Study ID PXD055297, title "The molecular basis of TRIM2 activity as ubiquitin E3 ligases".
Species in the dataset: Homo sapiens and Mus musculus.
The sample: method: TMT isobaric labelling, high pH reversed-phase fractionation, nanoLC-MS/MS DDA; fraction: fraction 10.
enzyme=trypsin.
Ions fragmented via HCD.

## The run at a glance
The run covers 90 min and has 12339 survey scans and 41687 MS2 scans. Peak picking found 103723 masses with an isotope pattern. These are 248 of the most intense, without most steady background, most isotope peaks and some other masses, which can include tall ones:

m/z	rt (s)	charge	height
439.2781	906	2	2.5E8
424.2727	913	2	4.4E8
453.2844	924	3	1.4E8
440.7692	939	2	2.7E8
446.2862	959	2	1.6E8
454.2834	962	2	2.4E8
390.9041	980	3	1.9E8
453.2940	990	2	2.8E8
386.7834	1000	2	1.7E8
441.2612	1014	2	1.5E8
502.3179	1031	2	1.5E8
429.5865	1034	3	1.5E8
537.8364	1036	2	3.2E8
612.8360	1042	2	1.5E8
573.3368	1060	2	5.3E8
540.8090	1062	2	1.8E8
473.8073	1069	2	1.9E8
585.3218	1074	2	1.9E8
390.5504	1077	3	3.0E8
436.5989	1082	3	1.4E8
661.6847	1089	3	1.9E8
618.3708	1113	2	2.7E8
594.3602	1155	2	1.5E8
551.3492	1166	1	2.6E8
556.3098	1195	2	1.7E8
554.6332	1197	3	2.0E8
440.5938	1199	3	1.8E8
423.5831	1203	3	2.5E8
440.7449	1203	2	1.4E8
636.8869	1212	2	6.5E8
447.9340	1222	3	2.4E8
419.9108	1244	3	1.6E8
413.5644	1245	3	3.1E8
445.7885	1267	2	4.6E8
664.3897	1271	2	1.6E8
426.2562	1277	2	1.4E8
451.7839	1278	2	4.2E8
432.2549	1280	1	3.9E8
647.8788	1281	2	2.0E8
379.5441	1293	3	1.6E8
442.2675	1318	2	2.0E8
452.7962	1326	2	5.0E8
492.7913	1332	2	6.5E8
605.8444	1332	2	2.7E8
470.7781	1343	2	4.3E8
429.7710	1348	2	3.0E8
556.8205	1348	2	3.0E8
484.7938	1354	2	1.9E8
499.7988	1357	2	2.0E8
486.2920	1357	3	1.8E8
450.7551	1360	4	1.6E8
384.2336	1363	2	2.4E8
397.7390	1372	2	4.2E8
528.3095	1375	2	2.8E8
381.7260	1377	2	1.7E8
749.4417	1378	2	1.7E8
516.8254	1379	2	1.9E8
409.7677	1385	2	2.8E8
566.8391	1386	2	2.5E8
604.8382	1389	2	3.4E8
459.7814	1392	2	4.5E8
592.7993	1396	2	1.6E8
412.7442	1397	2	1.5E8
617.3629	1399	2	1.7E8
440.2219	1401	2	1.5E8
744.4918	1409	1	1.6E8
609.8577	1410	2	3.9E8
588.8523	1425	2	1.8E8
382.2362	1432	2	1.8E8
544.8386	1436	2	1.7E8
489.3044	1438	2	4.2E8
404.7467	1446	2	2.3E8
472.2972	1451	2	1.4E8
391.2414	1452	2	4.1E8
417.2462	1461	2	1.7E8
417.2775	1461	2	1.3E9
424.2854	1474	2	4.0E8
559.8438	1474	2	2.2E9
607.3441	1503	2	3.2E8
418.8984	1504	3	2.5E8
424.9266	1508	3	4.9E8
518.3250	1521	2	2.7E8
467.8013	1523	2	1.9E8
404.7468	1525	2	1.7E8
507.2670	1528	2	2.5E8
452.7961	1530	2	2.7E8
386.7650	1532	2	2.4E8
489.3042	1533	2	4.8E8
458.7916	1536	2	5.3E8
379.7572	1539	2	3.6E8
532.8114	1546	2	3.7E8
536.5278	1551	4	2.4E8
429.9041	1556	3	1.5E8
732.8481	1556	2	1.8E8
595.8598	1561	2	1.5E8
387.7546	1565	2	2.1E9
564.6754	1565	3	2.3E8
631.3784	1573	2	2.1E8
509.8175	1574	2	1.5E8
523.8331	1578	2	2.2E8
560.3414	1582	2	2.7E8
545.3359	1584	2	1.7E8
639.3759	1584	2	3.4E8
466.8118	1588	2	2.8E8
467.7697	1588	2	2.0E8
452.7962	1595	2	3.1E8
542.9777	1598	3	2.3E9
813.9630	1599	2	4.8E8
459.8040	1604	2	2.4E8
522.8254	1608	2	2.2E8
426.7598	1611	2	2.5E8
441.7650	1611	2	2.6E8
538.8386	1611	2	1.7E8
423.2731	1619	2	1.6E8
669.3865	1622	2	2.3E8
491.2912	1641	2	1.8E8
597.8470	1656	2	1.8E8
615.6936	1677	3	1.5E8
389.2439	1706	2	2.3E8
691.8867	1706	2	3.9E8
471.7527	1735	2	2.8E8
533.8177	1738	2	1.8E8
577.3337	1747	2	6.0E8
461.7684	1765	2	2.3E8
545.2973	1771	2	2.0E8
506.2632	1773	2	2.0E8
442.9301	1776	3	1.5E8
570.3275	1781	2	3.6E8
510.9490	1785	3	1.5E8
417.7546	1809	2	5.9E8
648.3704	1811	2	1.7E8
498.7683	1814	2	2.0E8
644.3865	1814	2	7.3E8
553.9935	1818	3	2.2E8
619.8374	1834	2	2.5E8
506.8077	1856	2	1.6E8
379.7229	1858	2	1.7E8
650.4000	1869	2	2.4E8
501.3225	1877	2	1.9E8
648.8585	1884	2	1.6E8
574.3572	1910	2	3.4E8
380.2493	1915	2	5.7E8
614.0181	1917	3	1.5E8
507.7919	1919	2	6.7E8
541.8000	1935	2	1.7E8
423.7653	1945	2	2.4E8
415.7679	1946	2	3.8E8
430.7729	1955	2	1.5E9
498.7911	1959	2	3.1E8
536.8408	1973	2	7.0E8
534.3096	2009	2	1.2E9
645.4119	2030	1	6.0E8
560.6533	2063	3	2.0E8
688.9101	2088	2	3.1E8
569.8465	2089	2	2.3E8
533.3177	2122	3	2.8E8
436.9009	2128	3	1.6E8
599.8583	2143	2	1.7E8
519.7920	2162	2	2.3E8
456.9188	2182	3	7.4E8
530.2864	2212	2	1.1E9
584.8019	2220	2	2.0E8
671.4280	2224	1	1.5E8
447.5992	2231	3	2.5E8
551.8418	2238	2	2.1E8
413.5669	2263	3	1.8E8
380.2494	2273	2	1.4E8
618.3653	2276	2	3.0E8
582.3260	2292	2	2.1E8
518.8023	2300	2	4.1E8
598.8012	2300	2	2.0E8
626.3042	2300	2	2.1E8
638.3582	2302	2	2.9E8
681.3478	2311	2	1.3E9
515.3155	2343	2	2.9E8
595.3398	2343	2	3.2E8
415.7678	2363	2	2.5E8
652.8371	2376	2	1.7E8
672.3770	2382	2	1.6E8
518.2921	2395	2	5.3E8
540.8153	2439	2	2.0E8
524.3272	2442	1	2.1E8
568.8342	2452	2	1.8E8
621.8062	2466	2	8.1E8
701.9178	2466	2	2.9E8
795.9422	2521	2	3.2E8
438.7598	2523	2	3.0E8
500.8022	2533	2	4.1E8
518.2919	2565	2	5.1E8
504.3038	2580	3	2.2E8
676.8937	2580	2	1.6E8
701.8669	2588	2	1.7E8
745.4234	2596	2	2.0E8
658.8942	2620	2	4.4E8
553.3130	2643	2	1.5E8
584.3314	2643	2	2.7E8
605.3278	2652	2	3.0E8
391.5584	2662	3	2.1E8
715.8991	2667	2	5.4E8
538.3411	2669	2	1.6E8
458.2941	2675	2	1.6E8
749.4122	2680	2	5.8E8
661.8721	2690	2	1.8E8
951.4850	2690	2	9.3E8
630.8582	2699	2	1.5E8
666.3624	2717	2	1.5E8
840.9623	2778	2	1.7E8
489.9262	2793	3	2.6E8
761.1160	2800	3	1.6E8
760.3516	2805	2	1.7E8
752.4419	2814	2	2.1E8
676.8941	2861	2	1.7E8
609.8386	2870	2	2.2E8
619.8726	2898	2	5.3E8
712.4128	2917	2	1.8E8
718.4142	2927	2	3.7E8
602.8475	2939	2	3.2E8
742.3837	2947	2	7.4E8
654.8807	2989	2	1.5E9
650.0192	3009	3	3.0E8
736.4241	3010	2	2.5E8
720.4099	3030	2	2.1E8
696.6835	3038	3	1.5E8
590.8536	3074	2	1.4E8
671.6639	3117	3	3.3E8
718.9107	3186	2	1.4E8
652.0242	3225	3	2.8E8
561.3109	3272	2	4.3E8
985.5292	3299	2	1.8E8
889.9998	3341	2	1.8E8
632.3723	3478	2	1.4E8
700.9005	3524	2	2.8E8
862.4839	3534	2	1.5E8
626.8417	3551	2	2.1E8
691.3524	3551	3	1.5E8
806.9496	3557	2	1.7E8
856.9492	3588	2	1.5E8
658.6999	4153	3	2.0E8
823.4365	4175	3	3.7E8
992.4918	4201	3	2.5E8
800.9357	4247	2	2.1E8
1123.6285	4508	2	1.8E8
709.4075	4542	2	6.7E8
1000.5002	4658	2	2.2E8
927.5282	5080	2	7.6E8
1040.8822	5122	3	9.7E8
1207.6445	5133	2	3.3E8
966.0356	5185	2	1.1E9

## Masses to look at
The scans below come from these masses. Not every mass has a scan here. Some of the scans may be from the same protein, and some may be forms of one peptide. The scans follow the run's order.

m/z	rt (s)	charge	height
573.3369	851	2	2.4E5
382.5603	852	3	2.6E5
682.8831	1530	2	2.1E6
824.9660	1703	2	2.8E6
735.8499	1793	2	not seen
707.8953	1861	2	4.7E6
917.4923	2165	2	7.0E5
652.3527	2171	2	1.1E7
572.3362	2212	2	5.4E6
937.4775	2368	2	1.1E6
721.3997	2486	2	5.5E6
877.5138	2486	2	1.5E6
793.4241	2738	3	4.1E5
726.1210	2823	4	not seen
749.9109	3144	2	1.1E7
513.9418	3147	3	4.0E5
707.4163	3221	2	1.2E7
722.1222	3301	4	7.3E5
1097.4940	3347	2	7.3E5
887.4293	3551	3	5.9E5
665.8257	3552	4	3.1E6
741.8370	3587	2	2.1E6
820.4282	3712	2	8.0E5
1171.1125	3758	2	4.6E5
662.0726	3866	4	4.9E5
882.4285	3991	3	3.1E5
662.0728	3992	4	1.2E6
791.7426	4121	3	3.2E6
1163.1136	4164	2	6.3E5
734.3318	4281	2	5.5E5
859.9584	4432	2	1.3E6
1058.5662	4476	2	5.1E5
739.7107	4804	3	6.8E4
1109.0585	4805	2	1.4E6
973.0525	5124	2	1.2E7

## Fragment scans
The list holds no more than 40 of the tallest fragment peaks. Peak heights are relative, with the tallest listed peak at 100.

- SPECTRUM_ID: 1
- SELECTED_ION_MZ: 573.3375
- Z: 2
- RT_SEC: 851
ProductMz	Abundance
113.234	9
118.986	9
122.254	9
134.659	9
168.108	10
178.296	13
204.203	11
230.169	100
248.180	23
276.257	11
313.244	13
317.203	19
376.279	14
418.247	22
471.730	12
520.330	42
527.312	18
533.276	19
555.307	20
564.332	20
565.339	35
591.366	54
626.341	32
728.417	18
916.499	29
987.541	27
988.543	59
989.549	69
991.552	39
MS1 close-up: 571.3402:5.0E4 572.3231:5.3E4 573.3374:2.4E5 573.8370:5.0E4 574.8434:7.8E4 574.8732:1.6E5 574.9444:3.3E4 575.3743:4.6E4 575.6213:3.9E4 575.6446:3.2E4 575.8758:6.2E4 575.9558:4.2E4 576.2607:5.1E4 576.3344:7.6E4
Likeliest peptide: [TMT6plex]-STHAGSK[TMT6plex]
Estimated confidence: 0.98
From: Deoxyribonuclease TATDN1 (Tatdn1, Q6P8M1)
Assigned peaks: 230.169 tag ion, 591.366 y4, 520.330 y3, 626.341 b4, 418.247 b2, 564.332 precursor-H2O++, 555.307 b3, 317.203 b1, 728.417 y5, 527.312 a3, 376.279 y1

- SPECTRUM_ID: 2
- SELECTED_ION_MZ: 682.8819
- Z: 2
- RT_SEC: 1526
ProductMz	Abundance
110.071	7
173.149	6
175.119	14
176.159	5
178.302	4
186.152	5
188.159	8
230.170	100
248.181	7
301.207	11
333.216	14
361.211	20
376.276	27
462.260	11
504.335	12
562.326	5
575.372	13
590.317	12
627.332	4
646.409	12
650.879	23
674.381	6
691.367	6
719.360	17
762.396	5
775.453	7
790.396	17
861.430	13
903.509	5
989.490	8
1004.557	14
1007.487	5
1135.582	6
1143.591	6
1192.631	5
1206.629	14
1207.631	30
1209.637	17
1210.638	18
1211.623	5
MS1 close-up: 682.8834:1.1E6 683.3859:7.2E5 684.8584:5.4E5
Likeliest peptide: [TMT6plex]-MTQEAAQK[TMT6plex]
Estimated confidence: 0.99
From: RNA-binding protein 28 (Rbm28, Q8CGC6)
Assigned peaks: 230.170 tag ion, 376.276 y1, 361.211 b1, 719.360 b4, 790.396 b5, 1004.557 y7, 333.216 a1, 861.430 b6, 575.372 y3, 646.409 y4, 590.317 b3, 504.335 y2, 462.260 b2, 989.490 b7, 775.453 y5, 691.367 a4, 562.326 a3, 903.509 y6

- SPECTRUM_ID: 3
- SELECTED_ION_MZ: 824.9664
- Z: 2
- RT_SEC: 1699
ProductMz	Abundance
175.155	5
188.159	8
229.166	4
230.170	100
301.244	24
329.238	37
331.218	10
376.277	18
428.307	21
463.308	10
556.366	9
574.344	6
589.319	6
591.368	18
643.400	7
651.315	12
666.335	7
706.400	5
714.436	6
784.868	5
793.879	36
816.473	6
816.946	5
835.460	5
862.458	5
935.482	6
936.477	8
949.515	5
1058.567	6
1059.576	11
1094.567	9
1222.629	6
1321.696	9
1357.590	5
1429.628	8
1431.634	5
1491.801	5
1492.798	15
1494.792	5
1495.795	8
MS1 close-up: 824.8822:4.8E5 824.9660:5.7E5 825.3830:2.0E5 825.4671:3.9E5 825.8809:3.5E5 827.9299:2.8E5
Likeliest peptide: [TMT6plex]-VVQSATQDQSK[TMT6plex]
Estimated confidence: 0.99
From: RNA-binding protein 28 (Rbm28, Q8CGC6)
Assigned peaks: 230.170 tag ion, 329.238 b1, 301.244 a1, 428.307 b2, 376.277 y1, 591.368 y3, 463.308 y2, 556.366 b3, 643.400 b4, 574.344 y3-NH3, 714.436 b5, 1058.567 b8, 706.400 y4

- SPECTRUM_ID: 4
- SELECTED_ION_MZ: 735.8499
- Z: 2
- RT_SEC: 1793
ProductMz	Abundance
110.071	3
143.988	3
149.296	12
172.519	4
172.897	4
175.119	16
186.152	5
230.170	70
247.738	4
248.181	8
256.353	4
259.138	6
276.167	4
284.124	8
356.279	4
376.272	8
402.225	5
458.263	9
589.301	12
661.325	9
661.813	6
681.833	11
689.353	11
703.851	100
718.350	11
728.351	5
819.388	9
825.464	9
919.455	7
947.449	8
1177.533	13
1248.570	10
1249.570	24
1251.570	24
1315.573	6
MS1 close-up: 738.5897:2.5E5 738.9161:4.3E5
Likeliest peptide: [TMT6plex]-PMMETQM[Oxidation]TTR
Estimated confidence: 0.99
From: Nuclear pore complex protein Nup155 (Nup155, Q99P88)
Assigned peaks: 703.851 precursor-CH4SO++, 230.170 tag ion, 175.119 y1, 1177.533 b8-H2O, 589.301 b3, 718.350 b4, 689.353 y6-CH4SO, 458.263 b2, 819.388 b5, 947.449 b6, 919.455 a6, 259.138 y2-NH3, 276.167 y2

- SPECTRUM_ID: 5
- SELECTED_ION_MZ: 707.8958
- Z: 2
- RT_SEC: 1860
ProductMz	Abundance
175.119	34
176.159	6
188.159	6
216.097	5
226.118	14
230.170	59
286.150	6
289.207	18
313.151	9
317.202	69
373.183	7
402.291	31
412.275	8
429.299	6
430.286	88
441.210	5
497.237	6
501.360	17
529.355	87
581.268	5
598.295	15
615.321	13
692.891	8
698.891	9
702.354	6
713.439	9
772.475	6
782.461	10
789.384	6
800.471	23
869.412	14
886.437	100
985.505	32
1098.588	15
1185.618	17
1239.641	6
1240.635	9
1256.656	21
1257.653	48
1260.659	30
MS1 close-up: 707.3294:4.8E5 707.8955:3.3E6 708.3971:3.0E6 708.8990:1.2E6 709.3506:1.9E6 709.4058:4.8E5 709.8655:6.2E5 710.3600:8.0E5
Likeliest peptide: [TMT6plex]-SIVPSSPQSQR
Estimated confidence: 0.99
From: Stromal interaction molecule 2 (Stim2, P83093)
Assigned peaks: 886.437 y8, 430.286 b2, 529.355 b3, 317.202 b1, 230.170 tag ion, 175.119 y1, 985.505 y9, 402.291 a2, 800.471 b6, 289.207 a1, 501.360 a3, 598.295 y5-NH3, 1098.588 y10, 869.412 y8-NH3, 226.118 internal PQ, 615.321 y5, 782.461 b6-H2O, 713.439 b5, 313.151 internal SPQ, 698.891 precursor-H2O++, 412.275 b2-H2O, 373.183 y3-NH3, 789.384 y7, 286.150 y2-NH3, 772.475 a6, 702.354 y6, 497.237 internal PSSPQ, 216.097 internal QS, 441.210 internal PQSQ

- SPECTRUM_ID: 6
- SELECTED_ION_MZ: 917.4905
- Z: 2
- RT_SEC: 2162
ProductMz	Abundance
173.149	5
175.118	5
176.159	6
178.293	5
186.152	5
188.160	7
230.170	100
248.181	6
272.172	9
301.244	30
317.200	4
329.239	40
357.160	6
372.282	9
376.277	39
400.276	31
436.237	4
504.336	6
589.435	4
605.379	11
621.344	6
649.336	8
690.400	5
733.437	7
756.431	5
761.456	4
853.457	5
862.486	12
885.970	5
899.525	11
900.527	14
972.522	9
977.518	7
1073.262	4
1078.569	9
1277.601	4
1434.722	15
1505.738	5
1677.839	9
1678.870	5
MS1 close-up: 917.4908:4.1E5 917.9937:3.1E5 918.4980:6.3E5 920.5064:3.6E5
Likeliest peptide: [TMT6plex]-VAPMQTDEQTQK[TMT6plex]
Estimated confidence: 0.99
From: Protein O-GlcNAcase (Oga, Q9EQQ9)
Assigned peaks: 230.170 tag ion, 329.239 b1, 376.277 y1, 400.276 b2, 301.244 a1, 1434.722 y10, 862.486 y5, 605.379 y3, 1078.569 y7, 372.282 a2, 733.437 y4, 977.518 y6, 357.160 internal PMQ, 504.336 y2, 756.431 b5, 1505.738 y11

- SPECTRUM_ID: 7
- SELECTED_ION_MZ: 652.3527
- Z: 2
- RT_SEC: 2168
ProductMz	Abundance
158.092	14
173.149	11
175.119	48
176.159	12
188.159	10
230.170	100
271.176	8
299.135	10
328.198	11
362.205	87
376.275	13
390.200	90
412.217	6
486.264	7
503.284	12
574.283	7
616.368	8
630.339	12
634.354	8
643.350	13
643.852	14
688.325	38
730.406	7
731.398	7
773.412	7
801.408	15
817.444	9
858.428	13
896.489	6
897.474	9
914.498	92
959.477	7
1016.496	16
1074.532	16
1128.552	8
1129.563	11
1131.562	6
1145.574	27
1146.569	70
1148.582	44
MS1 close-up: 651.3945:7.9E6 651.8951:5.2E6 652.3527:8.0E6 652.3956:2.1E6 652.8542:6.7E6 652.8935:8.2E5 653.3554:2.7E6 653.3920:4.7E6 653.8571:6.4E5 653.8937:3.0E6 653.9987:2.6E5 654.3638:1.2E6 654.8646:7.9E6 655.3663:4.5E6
Likeliest peptide: [TMT6plex]-C[Carbamidomethyl]PSNLGTGLR
Estimated confidence: 0.99
From: Creatine kinase B-type (Ckb, Q04447) (or a close relative)
Assigned peaks: 230.170 tag ion, 914.498 y9, 390.200 b1, 362.205 a1, 175.119 y1, 688.325 b4, 1016.496 b8, 801.408 b5, 643.852 precursor-H2O++ isotope, 158.092 y1-NH3, 643.350 precursor-H2O++, 858.428 b6, 503.284 y5, 1129.563 b9, 328.198 y3-NH3, 299.135 internal PSN, 897.474 y9-NH3, 817.444 y8, 616.368 y6, 271.176 y2-NH3, 486.264 y5-NH3, 959.477 b7, 574.283 b3, 773.412 a5, 730.406 y7, 412.217 internal PSNL, 896.489 y9-H2O

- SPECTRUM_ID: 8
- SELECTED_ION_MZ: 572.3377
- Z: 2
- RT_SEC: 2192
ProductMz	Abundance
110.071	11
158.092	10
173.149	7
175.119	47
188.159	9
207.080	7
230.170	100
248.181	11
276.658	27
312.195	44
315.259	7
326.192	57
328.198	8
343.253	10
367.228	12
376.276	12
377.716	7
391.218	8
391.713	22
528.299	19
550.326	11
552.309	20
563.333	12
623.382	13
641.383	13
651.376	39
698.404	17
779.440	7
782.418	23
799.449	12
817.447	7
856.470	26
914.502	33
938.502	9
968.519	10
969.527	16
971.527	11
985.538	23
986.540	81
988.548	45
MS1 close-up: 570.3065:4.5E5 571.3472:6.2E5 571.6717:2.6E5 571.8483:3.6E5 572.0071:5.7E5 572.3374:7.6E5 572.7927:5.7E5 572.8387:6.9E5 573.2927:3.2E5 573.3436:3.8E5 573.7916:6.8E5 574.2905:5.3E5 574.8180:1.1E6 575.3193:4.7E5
Against scan 7, the neutral mass is about 160.03 Da lighter. Shared peaks include scan 7's y1 and y8. Moved by the same mass: scan 7's b4 to 528.299 (b3 here), b5 to 641.383 (b4 here), b6 to 698.404 (b5 here), b7 to 799.449 (b6 here), b8 to 856.470 (b7 here).
Likeliest peptide: [TMT6plex]-PSNLGTGLR
Estimated confidence: 0.99
From: Creatine kinase B-type (Ckb, Q04447) (or a close relative)
Assigned peaks: 230.170 tag ion, 175.119 y1, 856.470 b7, 782.418 b6-NH3, 528.299 b3, 698.404 b5, 623.382 b4-H2O, 641.383 b4, 563.333 precursor-H2O++, 799.449 b6, 158.092 y1-NH3, 328.198 y3-NH3, 817.447 y8

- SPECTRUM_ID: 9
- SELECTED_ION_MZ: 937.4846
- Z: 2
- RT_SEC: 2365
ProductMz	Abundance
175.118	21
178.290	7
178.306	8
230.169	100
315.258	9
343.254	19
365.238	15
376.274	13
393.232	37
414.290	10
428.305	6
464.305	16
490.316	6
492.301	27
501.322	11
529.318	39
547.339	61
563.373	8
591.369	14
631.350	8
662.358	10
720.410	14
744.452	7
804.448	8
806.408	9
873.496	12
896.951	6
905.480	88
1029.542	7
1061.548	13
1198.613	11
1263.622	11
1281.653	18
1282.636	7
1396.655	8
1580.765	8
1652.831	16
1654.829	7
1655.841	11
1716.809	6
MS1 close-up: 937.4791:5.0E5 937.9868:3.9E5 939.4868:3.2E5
Likeliest peptide: [TMT6plex]-LADM[Oxidation]HSTEISLQQR
Estimated confidence: 0.99
From: Nuclear pore complex protein Nup155 (Nup155, Q99P88)
Assigned peaks: 230.169 tag ion, 905.480 precursor-CH4SO++, 529.318 b3, 175.118 y1, 343.254 b1, 1281.653 y11-CH4SO, 1061.548 y9, 501.322 a3, 1198.613 y10, 414.290 b2, 315.258 a1, 631.350 y5

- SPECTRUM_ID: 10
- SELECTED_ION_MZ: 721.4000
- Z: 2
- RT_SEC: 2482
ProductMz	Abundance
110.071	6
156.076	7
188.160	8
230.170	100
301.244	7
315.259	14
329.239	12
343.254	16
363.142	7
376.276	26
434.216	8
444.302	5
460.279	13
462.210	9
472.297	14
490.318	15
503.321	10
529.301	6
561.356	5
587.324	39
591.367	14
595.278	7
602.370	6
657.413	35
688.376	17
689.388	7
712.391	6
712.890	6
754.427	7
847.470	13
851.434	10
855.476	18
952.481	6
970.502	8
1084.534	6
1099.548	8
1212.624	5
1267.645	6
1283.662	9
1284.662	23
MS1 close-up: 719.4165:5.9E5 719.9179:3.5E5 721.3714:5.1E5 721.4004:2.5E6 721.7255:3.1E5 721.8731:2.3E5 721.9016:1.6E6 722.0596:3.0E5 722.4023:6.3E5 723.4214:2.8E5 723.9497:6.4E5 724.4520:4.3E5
Likeliest peptide: [TMT6plex]-LEDTYTNK[TMT6plex]
Estimated confidence: 0.99
From: Hydroxymethylglutaryl-CoA synthase, mitochondrial (HMGCS2, P54868, Homo sapiens)
Assigned peaks: 230.170 tag ion, 587.324 b3, 376.276 y1, 855.476 y5, 688.376 b4, 343.254 b1, 490.318 y2, 591.367 y3, 315.259 a1, 472.297 b2, 851.434 b5, 1099.548 y7, 970.502 y6, 754.427 y4, 712.890 precursor-NH3++, 712.391 precursor-H2O++, 952.481 b6, 444.302 a2

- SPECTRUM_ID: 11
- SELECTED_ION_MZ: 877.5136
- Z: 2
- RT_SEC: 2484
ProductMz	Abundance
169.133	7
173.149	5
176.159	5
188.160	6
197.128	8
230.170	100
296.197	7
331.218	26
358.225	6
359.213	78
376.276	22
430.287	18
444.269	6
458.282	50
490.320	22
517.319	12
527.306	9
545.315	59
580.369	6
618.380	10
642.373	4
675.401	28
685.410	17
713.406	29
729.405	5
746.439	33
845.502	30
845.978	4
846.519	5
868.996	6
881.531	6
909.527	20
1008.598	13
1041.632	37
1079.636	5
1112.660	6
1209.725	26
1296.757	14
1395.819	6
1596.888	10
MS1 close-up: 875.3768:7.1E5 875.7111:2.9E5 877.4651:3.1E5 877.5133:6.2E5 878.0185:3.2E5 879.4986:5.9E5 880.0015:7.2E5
Likeliest peptide: [TMT6plex]-EVSPAPVVAGQNK[TMT6plex]
Estimated confidence: 0.99
From: Signal-induced proliferation-associated 1-like protein 3 (Sipa1l3, G3X9J0)
Assigned peaks: 230.170 tag ion, 359.213 b1, 545.315 b3, 458.282 b2, 1041.632 y8, 746.439 y5, 845.502 y6, 713.406 b5, 675.401 y4, 331.218 a1, 1209.725 y10, 376.276 y1, 490.320 y2, 909.527 b7, 430.287 a2, 685.410 a5, 1296.757 y11, 1008.598 b8, 517.319 a3, 618.380 y3, 527.306 b3-H2O, 197.128 internal PV, 296.197 internal PVV, 169.133 internal PV-CO, 1112.660 y9, 1395.819 y12, 881.531 a7, 868.996 precursor-NH3++, 1079.636 b9, 729.405 y5-NH3, 642.373 b4

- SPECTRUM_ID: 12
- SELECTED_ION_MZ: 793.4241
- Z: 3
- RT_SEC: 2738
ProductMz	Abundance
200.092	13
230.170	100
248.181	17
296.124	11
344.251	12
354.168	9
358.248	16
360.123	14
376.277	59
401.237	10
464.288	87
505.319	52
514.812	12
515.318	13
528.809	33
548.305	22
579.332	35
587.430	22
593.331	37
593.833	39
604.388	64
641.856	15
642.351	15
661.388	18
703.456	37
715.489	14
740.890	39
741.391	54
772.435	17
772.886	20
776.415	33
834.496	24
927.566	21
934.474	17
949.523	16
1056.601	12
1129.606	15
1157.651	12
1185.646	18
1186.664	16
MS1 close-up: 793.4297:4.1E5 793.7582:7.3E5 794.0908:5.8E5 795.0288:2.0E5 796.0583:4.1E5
Likeliest peptide: [TMT6plex]-K[TMT6plex]QPDEEPM[Oxidation]DMVVEK[TMT6plex]
Estimated confidence: 0.99
From: Protein O-GlcNAcase (Oga, Q9EQQ9)
Assigned peaks: 230.170 tag ion, 464.288 b4++, 604.388 y3, 376.277 y1, 505.319 y2, 593.833 b6++ isotope, 703.456 y4, 593.331 b6++, 528.809 b5++, 834.496 y5, 587.430 b1, 927.566 b4, 772.886 b9++, 1185.646 b6, 949.523 y6, 358.248 b2++, 1129.606 y8-CH4SO, 641.856 b7++, 715.489 b2, 360.123 internal PM[Oxidation]D, 1157.651 a6, 1056.601 b5

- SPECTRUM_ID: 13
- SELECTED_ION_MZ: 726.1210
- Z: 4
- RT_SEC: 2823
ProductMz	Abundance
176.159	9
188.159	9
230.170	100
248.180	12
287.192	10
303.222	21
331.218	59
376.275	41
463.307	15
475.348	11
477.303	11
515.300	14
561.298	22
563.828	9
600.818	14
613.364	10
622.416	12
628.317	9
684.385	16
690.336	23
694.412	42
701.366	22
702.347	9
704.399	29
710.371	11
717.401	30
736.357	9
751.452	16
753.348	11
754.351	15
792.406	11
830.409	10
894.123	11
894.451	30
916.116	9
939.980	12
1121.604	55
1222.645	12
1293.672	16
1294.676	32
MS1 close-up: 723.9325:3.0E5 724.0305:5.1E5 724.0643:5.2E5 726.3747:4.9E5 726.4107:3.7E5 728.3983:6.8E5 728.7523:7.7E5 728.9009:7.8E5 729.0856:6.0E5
Likeliest peptide: [TMT6plex]-MAEELRPMDTDK[TMT6plex]ESM[Oxidation]AESK[TMT6plex]
Estimated confidence: 0.55
Close rivals: [TMT6plex]-MAEELRPM[Oxidation]DTDK[TMT6plex]ESMAESK[TMT6plex] (prob. 0.35)
The site of the modification is ambiguous.
From: Protein O-GlcNAcase (Oga, Q9EQQ9)
Assigned peaks (top candidate): 230.170 tag ion, 376.275 y1, 690.336 b4, 463.307 y2, 792.406 y5-H2O, 702.347 b10++

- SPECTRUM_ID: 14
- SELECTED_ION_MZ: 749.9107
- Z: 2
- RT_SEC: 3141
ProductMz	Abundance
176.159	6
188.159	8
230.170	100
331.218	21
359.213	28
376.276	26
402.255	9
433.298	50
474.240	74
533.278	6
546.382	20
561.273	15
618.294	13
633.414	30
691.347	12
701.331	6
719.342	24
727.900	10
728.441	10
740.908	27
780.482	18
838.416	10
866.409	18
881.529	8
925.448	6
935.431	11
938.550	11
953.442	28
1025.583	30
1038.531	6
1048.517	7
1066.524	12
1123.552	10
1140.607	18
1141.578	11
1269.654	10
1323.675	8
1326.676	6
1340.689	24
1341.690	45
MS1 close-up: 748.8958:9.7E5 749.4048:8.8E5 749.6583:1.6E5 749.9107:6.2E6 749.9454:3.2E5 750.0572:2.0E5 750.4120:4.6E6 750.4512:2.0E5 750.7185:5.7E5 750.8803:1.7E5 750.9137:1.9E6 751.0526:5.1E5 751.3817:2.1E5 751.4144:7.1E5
Likeliest peptide: [TMT6plex]-EDSGTFSLGK[TMT6plex]
Estimated confidence: 0.99
From: Interferon-inducible double-stranded RNA-dependent protein kinase activator A (Prkra, Q9WTX2)
Assigned peaks: 230.170 tag ion, 474.240 b2, 433.298 y2, 1025.583 y8, 633.414 y4, 953.442 b7, 359.213 b1, 740.908 precursor-H2O++, 376.276 y1, 719.342 b5, 331.218 a1, 546.382 y3, 780.482 y5, 866.409 b6, 1140.607 y9, 561.273 b3, 618.294 b4, 691.347 a5, 1066.524 b8, 938.550 y7, 935.431 b7-H2O, 838.416 a6, 1123.552 b9, 881.529 y6, 1048.517 b8-H2O, 925.448 a7, 533.278 a3, 701.331 b5-H2O, 1038.531 a8

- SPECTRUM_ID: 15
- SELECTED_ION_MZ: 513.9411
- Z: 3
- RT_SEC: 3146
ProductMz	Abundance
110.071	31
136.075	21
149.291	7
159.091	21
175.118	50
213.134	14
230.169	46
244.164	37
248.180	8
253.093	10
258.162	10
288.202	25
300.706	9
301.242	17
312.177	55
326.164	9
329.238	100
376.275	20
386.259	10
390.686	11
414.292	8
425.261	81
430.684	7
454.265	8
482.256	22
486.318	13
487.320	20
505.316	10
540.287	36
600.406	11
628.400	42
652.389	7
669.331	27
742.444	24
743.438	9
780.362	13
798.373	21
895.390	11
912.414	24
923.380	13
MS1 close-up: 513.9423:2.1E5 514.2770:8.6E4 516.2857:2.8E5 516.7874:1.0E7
Likeliest peptide: [TMT6plex]-VWINEEDHLR
Estimated confidence: 0.99
From: Creatine kinase B-type (Ckb, Q04447)
Assigned peaks: 329.238 b1, 425.261 y3, 175.118 y1, 230.169 tag ion, 628.400 b3, 540.287 y4, 110.071 Imm-H, 669.331 y5, 288.202 y2, 912.414 y7, 742.444 b4, 798.373 y6, 159.091 Imm-W, 487.320 a2, 301.242 a1, 213.134 y3++, 780.362 y6-H2O, 600.406 a3, 895.390 y7-NH3, 390.686 y6-H2O++, 253.093 internal DH, 326.164 y5-H2O++

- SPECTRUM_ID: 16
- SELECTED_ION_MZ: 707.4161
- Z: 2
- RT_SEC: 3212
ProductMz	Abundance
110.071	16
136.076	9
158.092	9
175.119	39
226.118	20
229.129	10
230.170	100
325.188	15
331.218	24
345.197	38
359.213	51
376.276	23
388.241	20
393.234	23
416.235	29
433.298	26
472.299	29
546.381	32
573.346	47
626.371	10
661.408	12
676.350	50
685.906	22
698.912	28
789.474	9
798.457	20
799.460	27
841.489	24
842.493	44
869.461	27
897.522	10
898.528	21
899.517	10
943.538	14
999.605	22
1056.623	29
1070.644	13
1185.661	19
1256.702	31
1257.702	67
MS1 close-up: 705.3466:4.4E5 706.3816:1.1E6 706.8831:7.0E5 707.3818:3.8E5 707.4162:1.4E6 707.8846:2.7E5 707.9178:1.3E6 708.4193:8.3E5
Likeliest peptide: [TMT6plex]-ELTPQVISAAR
Estimated confidence: 0.99
From: Vinculin (Vcl, Q64727)
Assigned peaks: 230.170 tag ion, 359.213 b1, 573.346 b3, 175.119 y1, 472.299 b2, 331.218 a1, 841.489 y8, 798.457 b5, 325.188 internal PQV, 897.522 b6, 229.129 y2-NH3, 158.092 y1-NH3

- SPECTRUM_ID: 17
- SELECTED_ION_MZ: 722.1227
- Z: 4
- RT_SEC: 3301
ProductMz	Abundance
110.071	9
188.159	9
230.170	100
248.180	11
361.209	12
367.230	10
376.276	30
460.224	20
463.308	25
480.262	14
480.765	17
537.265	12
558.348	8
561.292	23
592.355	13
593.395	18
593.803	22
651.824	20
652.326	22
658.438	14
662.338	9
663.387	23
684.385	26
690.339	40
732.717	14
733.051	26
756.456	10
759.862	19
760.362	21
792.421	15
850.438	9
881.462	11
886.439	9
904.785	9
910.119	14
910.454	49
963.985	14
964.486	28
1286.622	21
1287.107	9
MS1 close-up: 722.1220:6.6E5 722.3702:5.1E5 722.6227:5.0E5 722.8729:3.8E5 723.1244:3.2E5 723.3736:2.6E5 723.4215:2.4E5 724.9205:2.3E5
Likeliest peptide: [TMT6plex]-MAEELRPMDTDK[TMT6plex]ESMAESK[TMT6plex]
Estimated confidence: 0.99
From: Protein O-GlcNAcase (Oga, Q9EQQ9)
Assigned peaks: 230.170 tag ion, 690.339 b4, 376.276 y1, 964.486 y13++ isotope, 733.051 y15+++ isotope, 684.385 y8++, 463.308 y2, 561.292 b3, 663.387 y4, 652.326 b9++ isotope, 760.362 b11++ isotope, 651.824 b9++, 759.862 b11++, 480.765 b6++ isotope, 792.421 y10++, 480.262 b6++, 963.985 y13++, 732.717 y15+++, 592.355 y3, 361.209 b1, 881.462 y6, 662.338 a4

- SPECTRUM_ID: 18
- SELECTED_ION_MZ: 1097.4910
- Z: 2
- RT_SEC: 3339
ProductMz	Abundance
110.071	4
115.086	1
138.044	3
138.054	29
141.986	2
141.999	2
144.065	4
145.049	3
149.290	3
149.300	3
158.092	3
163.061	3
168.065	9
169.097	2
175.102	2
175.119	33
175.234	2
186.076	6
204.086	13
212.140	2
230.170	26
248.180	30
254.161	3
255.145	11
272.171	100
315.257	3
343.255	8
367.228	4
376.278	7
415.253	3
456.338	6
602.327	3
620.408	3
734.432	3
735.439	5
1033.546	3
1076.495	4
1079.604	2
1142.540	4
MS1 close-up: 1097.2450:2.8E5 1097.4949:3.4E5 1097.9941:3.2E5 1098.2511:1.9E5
Likeliest peptide: unidentified

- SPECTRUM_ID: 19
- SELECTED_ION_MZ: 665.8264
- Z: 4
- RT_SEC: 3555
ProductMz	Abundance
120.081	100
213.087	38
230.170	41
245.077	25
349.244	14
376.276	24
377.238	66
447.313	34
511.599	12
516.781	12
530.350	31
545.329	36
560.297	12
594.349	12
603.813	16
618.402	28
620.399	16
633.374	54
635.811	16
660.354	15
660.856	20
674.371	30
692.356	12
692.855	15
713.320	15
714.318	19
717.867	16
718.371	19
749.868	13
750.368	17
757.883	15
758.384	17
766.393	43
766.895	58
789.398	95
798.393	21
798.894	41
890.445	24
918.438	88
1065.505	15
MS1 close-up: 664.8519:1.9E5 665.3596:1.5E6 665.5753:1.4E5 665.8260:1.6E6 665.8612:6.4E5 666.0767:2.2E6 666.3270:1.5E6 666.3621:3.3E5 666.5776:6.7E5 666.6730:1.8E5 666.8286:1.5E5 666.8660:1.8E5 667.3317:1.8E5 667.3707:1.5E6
Likeliest peptide: [TMT6plex]-FPAEDEFPDLSSHNNHM[Oxidation]AK[TMT6plex]
Estimated confidence: 0.99
From: Creatine kinase B-type (Ckb, Q04447)
Assigned peaks: 120.081 Imm-F, 789.398 b5, 918.438 b6, 377.238 b1, 766.895 y12-CH4SO++ isotope, 766.393 y12-CH4SO++, 230.170 tag ion, 798.894 y12++ isotope, 213.087 internal PD, 545.329 b3, 447.313 y2, 530.350 y3-CH4SO, 674.371 b4, 245.077 internal ED, 890.445 a6, 376.276 y1, 798.393 y12++, 660.856 y10-CH4SO++ isotope, 718.371 y11-CH4SO++ isotope, 750.368 y11++ isotope, 603.813 y9-CH4SO++, 717.867 y11-CH4SO++, 635.811 y9++, 692.855 y10++ isotope, 660.354 y10-CH4SO++, 1065.505 b7, 349.244 a1, 749.868 y11++, 594.349 y3, 692.356 y10++

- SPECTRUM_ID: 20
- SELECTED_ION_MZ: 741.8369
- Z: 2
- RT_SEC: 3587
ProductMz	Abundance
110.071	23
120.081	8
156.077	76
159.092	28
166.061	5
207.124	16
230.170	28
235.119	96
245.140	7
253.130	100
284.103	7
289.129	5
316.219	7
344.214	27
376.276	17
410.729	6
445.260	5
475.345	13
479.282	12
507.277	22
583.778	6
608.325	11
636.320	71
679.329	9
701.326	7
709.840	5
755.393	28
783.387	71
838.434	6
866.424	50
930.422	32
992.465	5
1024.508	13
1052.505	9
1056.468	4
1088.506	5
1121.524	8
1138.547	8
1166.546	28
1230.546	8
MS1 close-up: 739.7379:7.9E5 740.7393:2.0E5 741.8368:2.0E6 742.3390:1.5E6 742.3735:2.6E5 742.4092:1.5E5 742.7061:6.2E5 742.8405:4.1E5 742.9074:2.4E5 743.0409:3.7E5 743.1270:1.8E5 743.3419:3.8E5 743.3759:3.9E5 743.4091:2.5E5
Likeliest peptide: [TMT6plex]-NYEFM[Oxidation]WNPH
Estimated confidence: 0.99
From: Creatine kinase B-type (Ckb, Q04447)
Assigned peaks: 253.130 y2, 235.119 y2-H2O, 156.077 y1, 636.320 b3, 783.387 b4, 866.424 b5-CH4SO, 930.422 b5, 755.393 a4, 1166.546 b7-CH4SO, 159.092 Imm-W, 230.170 tag ion, 344.214 b1, 110.071 Imm-H, 507.277 b2, 479.282 a2, 608.325 a3, 1052.505 b6-CH4SO, 120.081 Imm-F, 1230.546 b7, 316.219 a1, 709.840 precursor-CH4SO++

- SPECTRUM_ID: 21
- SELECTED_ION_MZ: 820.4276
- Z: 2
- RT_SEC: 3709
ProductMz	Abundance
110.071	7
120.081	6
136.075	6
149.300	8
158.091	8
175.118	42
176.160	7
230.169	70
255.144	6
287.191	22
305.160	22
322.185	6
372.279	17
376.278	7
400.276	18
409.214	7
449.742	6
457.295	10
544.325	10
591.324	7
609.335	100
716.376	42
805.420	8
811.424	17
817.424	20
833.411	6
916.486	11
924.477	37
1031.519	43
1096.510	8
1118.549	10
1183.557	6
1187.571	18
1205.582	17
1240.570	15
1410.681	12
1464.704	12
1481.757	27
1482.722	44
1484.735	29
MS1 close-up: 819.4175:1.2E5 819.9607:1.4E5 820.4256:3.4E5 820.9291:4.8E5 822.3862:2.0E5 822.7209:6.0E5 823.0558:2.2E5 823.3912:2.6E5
Likeliest peptide: [TMT6plex]-GLGSGDTVDSSIFR
Estimated confidence: 0.99
From: Signal-induced proliferation-associated 1-like protein 3 (Sipa1l3, G3X9J0)
Assigned peaks: 609.335 y5, 230.169 tag ion, 1031.519 b9, 716.376 b6, 175.118 y1, 924.477 y8, 305.160 y2-NH3, 287.191 b1, 817.424 b7, 400.276 b2, 1187.571 b11-H2O, 372.279 a2, 811.424 precursor-H2O++, 1205.582 b11, 1240.570 y12, 916.486 b8, 544.325 b4, 1118.549 b10, 457.295 b3, 158.091 y1-NH3, 805.420 y7-H2O, 591.324 y5-H2O, 120.081 Imm-F, 1183.557 y11, 322.185 y2

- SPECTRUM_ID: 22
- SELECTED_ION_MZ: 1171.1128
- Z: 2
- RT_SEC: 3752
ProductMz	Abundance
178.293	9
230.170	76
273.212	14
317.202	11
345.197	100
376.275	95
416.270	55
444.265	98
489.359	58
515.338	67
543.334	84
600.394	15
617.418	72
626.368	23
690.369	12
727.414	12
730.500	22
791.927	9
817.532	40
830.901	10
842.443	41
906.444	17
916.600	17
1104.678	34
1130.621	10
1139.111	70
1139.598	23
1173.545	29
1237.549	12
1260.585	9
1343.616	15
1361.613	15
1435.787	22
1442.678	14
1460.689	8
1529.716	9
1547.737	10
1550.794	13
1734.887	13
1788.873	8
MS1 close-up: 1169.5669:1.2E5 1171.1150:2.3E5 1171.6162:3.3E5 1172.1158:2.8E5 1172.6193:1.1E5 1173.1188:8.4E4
Likeliest peptide: [TMT6plex]-DVVM[Oxidation]TDSEDSTVSIQIK[TMT6plex]
Estimated confidence: 0.99
From: Protein O-GlcNAcase (Oga, Q9EQQ9)
Assigned peaks: 345.197 b1, 444.265 b2, 376.275 y1, 543.334 b3, 230.170 tag ion, 617.418 y3, 1139.111 precursor-CH4SO++, 515.338 a3, 489.359 y2, 416.270 a2, 842.443 b6-CH4SO, 817.532 y5, 1104.678 y8, 1173.545 b9-CH4SO, 626.368 b4-CH4SO, 1435.787 y11, 730.500 y4, 906.444 b6, 916.600 y6, 600.394 y3-NH3, 1734.887 y14-CH4SO, 1237.549 b9, 727.414 b5-CH4SO, 690.369 b4, 317.202 a1, 1260.585 b10-CH4SO, 1460.689 b12-CH4SO, 1788.873 b15-CH4SO

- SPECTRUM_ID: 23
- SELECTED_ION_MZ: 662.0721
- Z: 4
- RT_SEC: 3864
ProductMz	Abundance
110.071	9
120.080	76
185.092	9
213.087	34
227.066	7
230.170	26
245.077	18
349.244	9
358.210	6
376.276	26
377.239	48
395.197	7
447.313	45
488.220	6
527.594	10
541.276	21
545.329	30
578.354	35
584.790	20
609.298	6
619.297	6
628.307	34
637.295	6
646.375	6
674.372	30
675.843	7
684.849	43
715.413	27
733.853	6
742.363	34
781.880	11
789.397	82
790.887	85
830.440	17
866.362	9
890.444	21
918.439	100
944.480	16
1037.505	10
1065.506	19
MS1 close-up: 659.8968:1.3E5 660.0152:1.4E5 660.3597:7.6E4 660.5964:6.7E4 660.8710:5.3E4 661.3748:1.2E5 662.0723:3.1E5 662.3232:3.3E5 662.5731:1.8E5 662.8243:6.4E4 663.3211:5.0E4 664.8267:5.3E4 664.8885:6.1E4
Compared with scan 19, the neutral mass is about 15.02 Da lighter. Shared peaks include scan 19's b1, b3, b4, b5, b6, b7, y1 and y2. Shifted by that mass, divided by the ion's charge: scan 19's y9++ to 628.307, y10++ to 684.849, y11++ to 742.363, y12++ to 790.887.
Likeliest peptide: [TMT6plex]-FPAEDEFPDLSSHNN[Deamidated]HMAK[TMT6plex]
Estimated confidence: 0.95
From: Creatine kinase B-type (Ckb, Q04447)
Assigned peaks: 918.439 b6, 790.887 y12++, 789.397 b5, 120.080 Imm-F, 377.239 b1, 447.313 y2, 684.849 y10++, 578.354 y3, 213.087 internal PD, 628.307 y9++, 742.363 y11++, 674.372 b4, 545.329 b3, 715.413 y4, 230.170 tag ion, 376.276 y1, 541.276 y7++, 890.444 a6, 584.790 y8++, 1065.506 b7, 245.077 internal ED, 830.440 y5, 944.480 y6, 781.880 y12-H2O++, 527.594 y12+++, 349.244 a1, 110.071 Imm-H, 185.092 internal PD-CO, 227.066 internal ED-H2O, 675.843 y10-H2O++, 619.297 y9-H2O++, 637.295 internal PDLSSH, 733.853 y11-NH3++, 358.210 y4++, 646.375 a4

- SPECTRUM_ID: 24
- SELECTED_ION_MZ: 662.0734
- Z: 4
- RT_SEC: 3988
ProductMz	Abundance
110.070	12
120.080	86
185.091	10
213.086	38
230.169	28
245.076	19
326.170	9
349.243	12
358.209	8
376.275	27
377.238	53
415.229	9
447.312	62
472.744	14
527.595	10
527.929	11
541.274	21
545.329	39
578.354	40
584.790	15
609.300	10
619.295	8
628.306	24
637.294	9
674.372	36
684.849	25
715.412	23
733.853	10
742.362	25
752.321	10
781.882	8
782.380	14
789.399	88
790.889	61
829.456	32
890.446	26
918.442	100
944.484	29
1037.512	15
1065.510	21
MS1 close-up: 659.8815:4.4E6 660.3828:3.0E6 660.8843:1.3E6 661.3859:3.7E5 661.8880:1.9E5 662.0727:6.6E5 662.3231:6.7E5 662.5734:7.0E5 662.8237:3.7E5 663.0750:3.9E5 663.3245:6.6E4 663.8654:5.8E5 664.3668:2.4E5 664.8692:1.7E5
Same precursor as scan 23, but 2 min later. A modification may sit on another residue here, which would move the fragments between the two sites. Shared peaks include scan 23's y6, y7++, y8++, y9++, y10++, y11++, y12++ and y12+++.
Likeliest peptide: [TMT6plex]-FPAEDEFPDLSSHN[Deamidated]NHMAK[TMT6plex]
Estimated confidence: 0.98
From: Creatine kinase B-type (Ckb, Q04447)
Assigned peaks: 918.442 b6, 789.399 b5, 120.080 Imm-F, 447.312 y2, 790.889 y12++, 377.238 b1, 578.354 y3, 545.329 b3, 213.086 internal PD, 674.372 b4, 829.456 y5, 944.484 y6, 230.169 tag ion, 376.275 y1, 890.446 a6, 742.362 y11++, 684.849 y10++, 628.306 y9++, 715.412 y4, 541.274 y7++, 1065.510 b7, 245.076 internal ED, 584.790 y8++, 1037.512 a7, 782.380 y12-NH3++, 472.744 y6++, 110.070 Imm-H, 349.243 a1, 527.929 y12+++ isotope, 185.091 internal PD-CO, 527.595 y12+++, 733.853 y11-NH3++, 415.229 y5++, 637.294 internal PDLSSH, 326.170 internal PDL, 781.882 y12-H2O++, 358.209 y4++

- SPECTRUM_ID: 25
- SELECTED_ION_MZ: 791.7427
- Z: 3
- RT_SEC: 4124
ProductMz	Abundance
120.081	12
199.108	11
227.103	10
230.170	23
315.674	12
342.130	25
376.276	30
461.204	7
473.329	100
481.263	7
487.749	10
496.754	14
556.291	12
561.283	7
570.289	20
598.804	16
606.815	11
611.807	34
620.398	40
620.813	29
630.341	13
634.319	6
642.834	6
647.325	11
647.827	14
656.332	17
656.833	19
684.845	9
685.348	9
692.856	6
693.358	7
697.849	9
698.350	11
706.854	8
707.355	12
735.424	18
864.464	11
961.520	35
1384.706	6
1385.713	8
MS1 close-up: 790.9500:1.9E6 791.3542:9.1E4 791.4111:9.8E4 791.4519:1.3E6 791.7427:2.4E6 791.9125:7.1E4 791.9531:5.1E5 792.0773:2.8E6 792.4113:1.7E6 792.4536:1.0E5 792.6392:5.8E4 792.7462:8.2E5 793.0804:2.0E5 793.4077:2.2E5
Likeliest peptide: [TMT6plex]-REDGGFTFTATPEDFPK[TMT6plex]
Estimated confidence: 0.99
From: Transducin beta-like protein 2 (Tbl2, Q9R099)
Assigned peaks: 473.329 y2, 620.398 y3, 961.520 y6, 611.807 b9-H2O++, 376.276 y1, 620.813 b9++, 342.130 internal PED, 230.170 tag ion, 570.289 b8++, 656.833 b10++ isotope, 735.424 y4, 656.332 b10++, 496.754 b7++, 647.827 b10-H2O++ isotope, 630.341 b3, 120.081 Imm-F, 315.674 b3++, 707.355 b11++ isotope, 864.464 y5, 199.108 internal TP, 698.350 b11-H2O++ isotope, 647.325 b10-H2O++, 487.749 b7-H2O++, 227.103 internal PE, 697.849 b11-H2O++, 706.854 b11++, 481.263 y6++, 561.283 b8-H2O++

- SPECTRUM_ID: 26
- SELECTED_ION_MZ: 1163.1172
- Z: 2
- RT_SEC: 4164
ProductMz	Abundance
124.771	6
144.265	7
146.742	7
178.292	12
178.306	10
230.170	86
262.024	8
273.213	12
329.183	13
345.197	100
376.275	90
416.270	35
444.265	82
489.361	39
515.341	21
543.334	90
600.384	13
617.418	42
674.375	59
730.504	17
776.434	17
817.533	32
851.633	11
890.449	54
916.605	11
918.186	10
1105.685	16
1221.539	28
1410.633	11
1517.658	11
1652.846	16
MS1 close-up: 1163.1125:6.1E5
Compared with scan 22, this peptide measures about 15.99 Da lighter. The peaks in common include that scan's b2, b3, y1, y2, y3, y4, y5 and y6. Shifted by that mass: that scan's b4 to 674.375, b6 to 890.449, b9 to 1221.539.
Likeliest peptide: [TMT6plex]-DVVMTDSEDSTVSIQIK[TMT6plex]
Estimated confidence: 0.99
From: Protein O-GlcNAcase (Oga, Q9EQQ9)
Assigned peaks: 345.197 b1, 376.275 y1, 543.334 b3, 230.170 tag ion, 444.265 b2, 674.375 b4, 890.449 b6, 617.418 y3, 489.361 y2, 416.270 a2, 817.533 y5, 1221.539 b9, 515.341 a3, 730.504 y4, 600.384 y3-NH3, 329.183 internal SIQ, 916.605 y6

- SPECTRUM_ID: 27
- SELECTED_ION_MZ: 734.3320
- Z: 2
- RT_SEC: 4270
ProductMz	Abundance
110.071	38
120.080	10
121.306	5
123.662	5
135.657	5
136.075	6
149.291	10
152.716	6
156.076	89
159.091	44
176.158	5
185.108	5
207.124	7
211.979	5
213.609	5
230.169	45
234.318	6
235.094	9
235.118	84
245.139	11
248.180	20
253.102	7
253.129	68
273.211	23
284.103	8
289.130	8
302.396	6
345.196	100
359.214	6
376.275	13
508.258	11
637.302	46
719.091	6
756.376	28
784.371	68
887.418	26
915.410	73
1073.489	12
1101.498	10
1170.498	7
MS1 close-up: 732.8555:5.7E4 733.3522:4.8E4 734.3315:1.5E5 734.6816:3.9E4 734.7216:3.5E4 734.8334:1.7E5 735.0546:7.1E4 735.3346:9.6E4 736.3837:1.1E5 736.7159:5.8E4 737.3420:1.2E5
Likeliest peptide: [TMT6plex]-DYEFMWNPH
Estimated confidence: 0.99
From: Creatine kinase B-type (CKB, P12277, Homo sapiens)
Assigned peaks: 345.196 b1, 156.076 y1, 235.118 y2-H2O, 915.410 b5, 253.129 y2, 784.371 b4, 637.302 b3, 230.169 tag ion, 159.091 Imm-W, 110.071 Imm-H, 756.376 a4, 887.418 a5, 1073.489 a6, 508.258 b2, 1101.498 b6, 120.080 Imm-F, 136.075 Imm-Y

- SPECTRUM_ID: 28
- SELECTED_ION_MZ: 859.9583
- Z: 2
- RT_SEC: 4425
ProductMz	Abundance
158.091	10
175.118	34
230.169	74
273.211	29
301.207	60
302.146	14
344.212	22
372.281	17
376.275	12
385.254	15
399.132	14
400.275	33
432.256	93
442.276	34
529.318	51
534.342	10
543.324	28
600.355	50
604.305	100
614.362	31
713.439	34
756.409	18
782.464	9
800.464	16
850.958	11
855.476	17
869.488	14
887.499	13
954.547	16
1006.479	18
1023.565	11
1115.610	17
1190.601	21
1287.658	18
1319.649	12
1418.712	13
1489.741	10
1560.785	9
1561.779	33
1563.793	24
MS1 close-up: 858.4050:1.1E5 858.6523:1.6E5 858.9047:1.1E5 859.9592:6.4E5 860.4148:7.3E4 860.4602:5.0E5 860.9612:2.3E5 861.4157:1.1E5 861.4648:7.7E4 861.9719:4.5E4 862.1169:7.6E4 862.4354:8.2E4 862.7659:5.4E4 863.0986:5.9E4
Likeliest peptide: [TMT6plex]-AVEALSSLDGDLSGR
Estimated confidence: 0.99
From: Creatine kinase B-type (Ckb, Q04447)
Assigned peaks: 604.305 y6, 432.256 y4, 230.169 tag ion, 301.207 b1, 529.318 b3, 600.355 b4, 175.118 y1, 713.439 b5, 400.275 b2, 273.211 a1, 1190.601 y12, 1287.658 b11, 1006.479 y10, 372.281 a2, 1115.610 b9, 800.464 b6, 869.488 b7-H2O, 302.146 y3-NH3, 887.499 b7, 1418.712 y14, 1319.649 y13, 850.958 precursor-H2O++, 158.091 y1-NH3, 782.464 b6-H2O

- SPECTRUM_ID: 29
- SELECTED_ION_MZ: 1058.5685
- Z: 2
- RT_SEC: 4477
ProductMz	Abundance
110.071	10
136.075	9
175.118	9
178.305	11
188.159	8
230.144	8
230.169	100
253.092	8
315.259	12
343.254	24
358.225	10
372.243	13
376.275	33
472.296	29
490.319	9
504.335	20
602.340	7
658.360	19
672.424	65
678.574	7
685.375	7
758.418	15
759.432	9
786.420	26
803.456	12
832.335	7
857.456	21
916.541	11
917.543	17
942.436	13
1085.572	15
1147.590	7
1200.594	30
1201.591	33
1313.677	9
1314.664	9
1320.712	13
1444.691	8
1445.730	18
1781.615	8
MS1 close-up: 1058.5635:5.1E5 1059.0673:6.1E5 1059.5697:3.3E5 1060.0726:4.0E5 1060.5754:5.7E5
Likeliest peptide: [TMT6plex]-LEQ[Deamidated]GQAIDDLMPAQK[TMT6plex]
Estimated confidence: 0.95
From: Creatine kinase B-type (Ckb, Q04447)
Assigned peaks: 230.169 tag ion, 672.424 y4, 1201.591 b9 isotope, 376.275 y1, 1200.594 b9, 472.296 b2, 786.420 b5, 343.254 b1, 857.456 b6, 504.335 y2, 658.360 b4, 1085.572 b8, 803.456 y5, 315.259 a1, 916.541 y6, 1313.677 b10

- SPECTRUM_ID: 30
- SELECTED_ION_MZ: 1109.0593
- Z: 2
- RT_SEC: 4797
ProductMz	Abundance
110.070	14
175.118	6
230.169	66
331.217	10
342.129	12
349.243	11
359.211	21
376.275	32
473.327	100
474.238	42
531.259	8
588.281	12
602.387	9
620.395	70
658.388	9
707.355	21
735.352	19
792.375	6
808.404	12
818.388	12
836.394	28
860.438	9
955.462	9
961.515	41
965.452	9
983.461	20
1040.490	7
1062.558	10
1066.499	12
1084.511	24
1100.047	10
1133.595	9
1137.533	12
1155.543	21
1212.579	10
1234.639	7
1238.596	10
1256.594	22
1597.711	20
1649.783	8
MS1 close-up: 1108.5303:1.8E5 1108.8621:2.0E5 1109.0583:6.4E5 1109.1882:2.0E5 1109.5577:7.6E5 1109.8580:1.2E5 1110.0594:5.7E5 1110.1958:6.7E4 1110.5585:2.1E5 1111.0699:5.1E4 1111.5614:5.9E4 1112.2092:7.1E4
Against scan 25, this peptide measures about 156.10 Da lighter. The peaks in common include that scan's y1, y2, y3 and y6. Moved by the same mass: that scan's b3 to 474.238 (b2 here).
Likeliest peptide: [TMT6plex]-EDGGFTFTATPEDFPK[TMT6plex]
Estimated confidence: 0.99
From: Transducin beta-like protein 2 (Tbl2, Q9R099)
Assigned peaks: 473.327 y2, 620.395 y3, 230.169 tag ion, 474.238 b2, 961.515 y6, 376.275 y1, 836.394 b6, 1084.511 b8, 1256.594 b10, 359.211 b1, 1155.543 b9, 707.355 a5, 1597.711 b13, 983.461 b7, 735.352 b5, 588.281 b4, 342.129 internal PED, 1137.533 b9-H2O, 1066.499 b8-H2O, 818.388 b6-H2O, 808.404 a6, 1062.558 y7, 1100.047 precursor-H2O++, 331.217 a1, 955.462 a7, 965.452 b7-H2O, 602.387 y3-H2O, 1133.595 y8, 531.259 b3, 1234.639 y9

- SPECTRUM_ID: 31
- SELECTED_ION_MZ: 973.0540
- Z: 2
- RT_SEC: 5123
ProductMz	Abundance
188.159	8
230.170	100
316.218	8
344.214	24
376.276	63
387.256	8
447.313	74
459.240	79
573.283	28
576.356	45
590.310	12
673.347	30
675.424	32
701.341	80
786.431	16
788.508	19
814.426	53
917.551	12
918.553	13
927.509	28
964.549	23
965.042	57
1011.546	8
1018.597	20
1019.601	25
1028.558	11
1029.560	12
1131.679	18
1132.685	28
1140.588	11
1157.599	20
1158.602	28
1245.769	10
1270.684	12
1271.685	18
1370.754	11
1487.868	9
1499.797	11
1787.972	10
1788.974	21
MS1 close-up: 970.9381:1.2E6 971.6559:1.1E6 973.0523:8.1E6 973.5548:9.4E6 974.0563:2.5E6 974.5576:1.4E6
Likeliest peptide: [TMT6plex]-NDNQILTEIVEAK[TMT6plex]
Estimated confidence: 0.99
From: Protein O-GlcNAcase (Oga, Q9EQQ9)
Assigned peaks: 230.170 tag ion, 701.341 b4, 459.240 b2, 447.313 y2, 376.276 y1, 814.426 b5, 576.356 y3, 675.424 y4, 673.347 a4, 573.283 b3, 1158.602 b8 isotope, 927.509 b6, 1019.601 y7 isotope, 344.214 b1, 964.549 precursor-NH3++, 1018.597 y7, 1157.599 b8, 788.508 y5, 1131.679 y8, 786.431 a5, 918.553 y6 isotope, 917.551 y6, 1029.560 b7 isotope, 1270.684 b9, 1028.558 b7, 316.218 a1

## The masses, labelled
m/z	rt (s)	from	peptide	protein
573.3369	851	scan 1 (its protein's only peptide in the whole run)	[TMT6plex]-STHAGSK[TMT6plex]	Tatdn1 (rests on one peptide)
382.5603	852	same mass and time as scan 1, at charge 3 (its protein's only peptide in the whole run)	[TMT6plex]-STHAGSK[TMT6plex]	Tatdn1 (rests on one peptide)
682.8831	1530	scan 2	[TMT6plex]-MTQEAAQK[TMT6plex]	Rbm28
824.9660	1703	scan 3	[TMT6plex]-VVQSATQDQSK[TMT6plex]	Rbm28
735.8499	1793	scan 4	[TMT6plex]-PMMETQM[Oxidation]TTR	Nup155
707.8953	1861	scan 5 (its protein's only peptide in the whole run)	[TMT6plex]-SIVPSSPQSQR	Stim2 (rests on one peptide)
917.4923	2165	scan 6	[TMT6plex]-VAPMQTDEQTQK[TMT6plex]	Oga
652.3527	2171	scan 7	[TMT6plex]-C[Carbamidomethyl]PSNLGTGLR	Ckb (or a close relative)
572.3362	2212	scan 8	[TMT6plex]-PSNLGTGLR	Ckb (or a close relative)
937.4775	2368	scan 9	[TMT6plex]-LADM[Oxidation]HSTEISLQQR	Nup155
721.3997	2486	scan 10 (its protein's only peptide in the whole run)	[TMT6plex]-LEDTYTNK[TMT6plex]	HMGCS2 (rests on one peptide)
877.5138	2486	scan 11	[TMT6plex]-EVSPAPVVAGQNK[TMT6plex]	Sipa1l3
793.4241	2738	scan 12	[TMT6plex]-K[TMT6plex]QPDEEPM[Oxidation]DMVVEK[TMT6plex]	Oga
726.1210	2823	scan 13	[TMT6plex]-MAEELRPMDTDK[TMT6plex]ESM[Oxidation]AESK[TMT6plex] (site uncertain)	Oga
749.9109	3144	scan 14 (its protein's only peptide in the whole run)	[TMT6plex]-EDSGTFSLGK[TMT6plex]	Prkra (rests on one peptide)
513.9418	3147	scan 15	[TMT6plex]-VWINEEDHLR	Ckb
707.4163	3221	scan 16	[TMT6plex]-ELTPQVISAAR	Vcl
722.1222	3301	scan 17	[TMT6plex]-MAEELRPMDTDK[TMT6plex]ESMAESK[TMT6plex]	Oga
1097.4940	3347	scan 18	no label	-
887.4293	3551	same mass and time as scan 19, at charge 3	[TMT6plex]-FPAEDEFPDLSSHNNHM[Oxidation]AK[TMT6plex]	Ckb
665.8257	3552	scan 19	[TMT6plex]-FPAEDEFPDLSSHNNHM[Oxidation]AK[TMT6plex]	Ckb
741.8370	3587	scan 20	[TMT6plex]-NYEFM[Oxidation]WNPH	Ckb
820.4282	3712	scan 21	[TMT6plex]-GLGSGDTVDSSIFR	Sipa1l3
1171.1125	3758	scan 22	[TMT6plex]-DVVM[Oxidation]TDSEDSTVSIQIK[TMT6plex]	Oga
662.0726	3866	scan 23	[TMT6plex]-FPAEDEFPDLSSHNN[Deamidated]HMAK[TMT6plex]	Ckb
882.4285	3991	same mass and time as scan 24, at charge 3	[TMT6plex]-FPAEDEFPDLSSHN[Deamidated]NHMAK[TMT6plex]	Ckb
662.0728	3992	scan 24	[TMT6plex]-FPAEDEFPDLSSHN[Deamidated]NHMAK[TMT6plex]	Ckb
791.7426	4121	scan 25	[TMT6plex]-REDGGFTFTATPEDFPK[TMT6plex]	Tbl2
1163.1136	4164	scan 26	[TMT6plex]-DVVMTDSEDSTVSIQIK[TMT6plex]	Oga
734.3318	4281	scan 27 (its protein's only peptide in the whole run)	[TMT6plex]-DYEFMWNPH	CKB (rests on one peptide)
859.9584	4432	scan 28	[TMT6plex]-AVEALSSLDGDLSGR	Ckb
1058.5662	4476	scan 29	[TMT6plex]-LEQ[Deamidated]GQAIDDLMPAQK[TMT6plex]	Ckb
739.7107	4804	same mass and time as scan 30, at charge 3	[TMT6plex]-EDGGFTFTATPEDFPK[TMT6plex]	Tbl2
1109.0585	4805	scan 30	[TMT6plex]-EDGGFTFTATPEDFPK[TMT6plex]	Tbl2
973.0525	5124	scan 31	[TMT6plex]-NDNQILTEIVEAK[TMT6plex]	Oga

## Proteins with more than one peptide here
- Scans 2 and 3: 2 peptides of RNA-binding protein 28 (Rbm28, Q8CGC6). These scans cover residues 374-381 and 613-623 of its 750 residues.
- Scans 4 and 9: 2 peptides of Nuclear pore complex protein Nup155 (Nup155, Q99P88). These scans cover residues 444-453 and 1101-1114 of its 1391 residues.
- Scans 6, 12, 13, 17, 22, 26 and 31: 5 peptides of Protein O-GlcNAcase (Oga, Q9EQQ9). These scans cover residues 342-358, 458-471, 479-510 and 524-535 of its 916 residues.
- Scans 7, 8, 15, 19, 20, 23, 24, 28 and 29: 7 peptides of Creatine kinase B-type (Ckb, Q04447). These scans cover residues 14-32, 158-172, 227-236, 268-276, 283-292 and 367-381 of its 381 residues. 2 of the peptides could also come from a close relative.
- Scans 11 and 21: 2 peptides of Signal-induced proliferation-associated 1-like protein 3 (Sipa1l3, G3X9J0). These scans cover residues 283-296 and 1356-1368 of its 1776 residues.
- Scans 25 and 30: 2 peptides of Transducin beta-like protein 2 (Tbl2, Q9R099). These scans cover residues 165-181 of its 442 residues.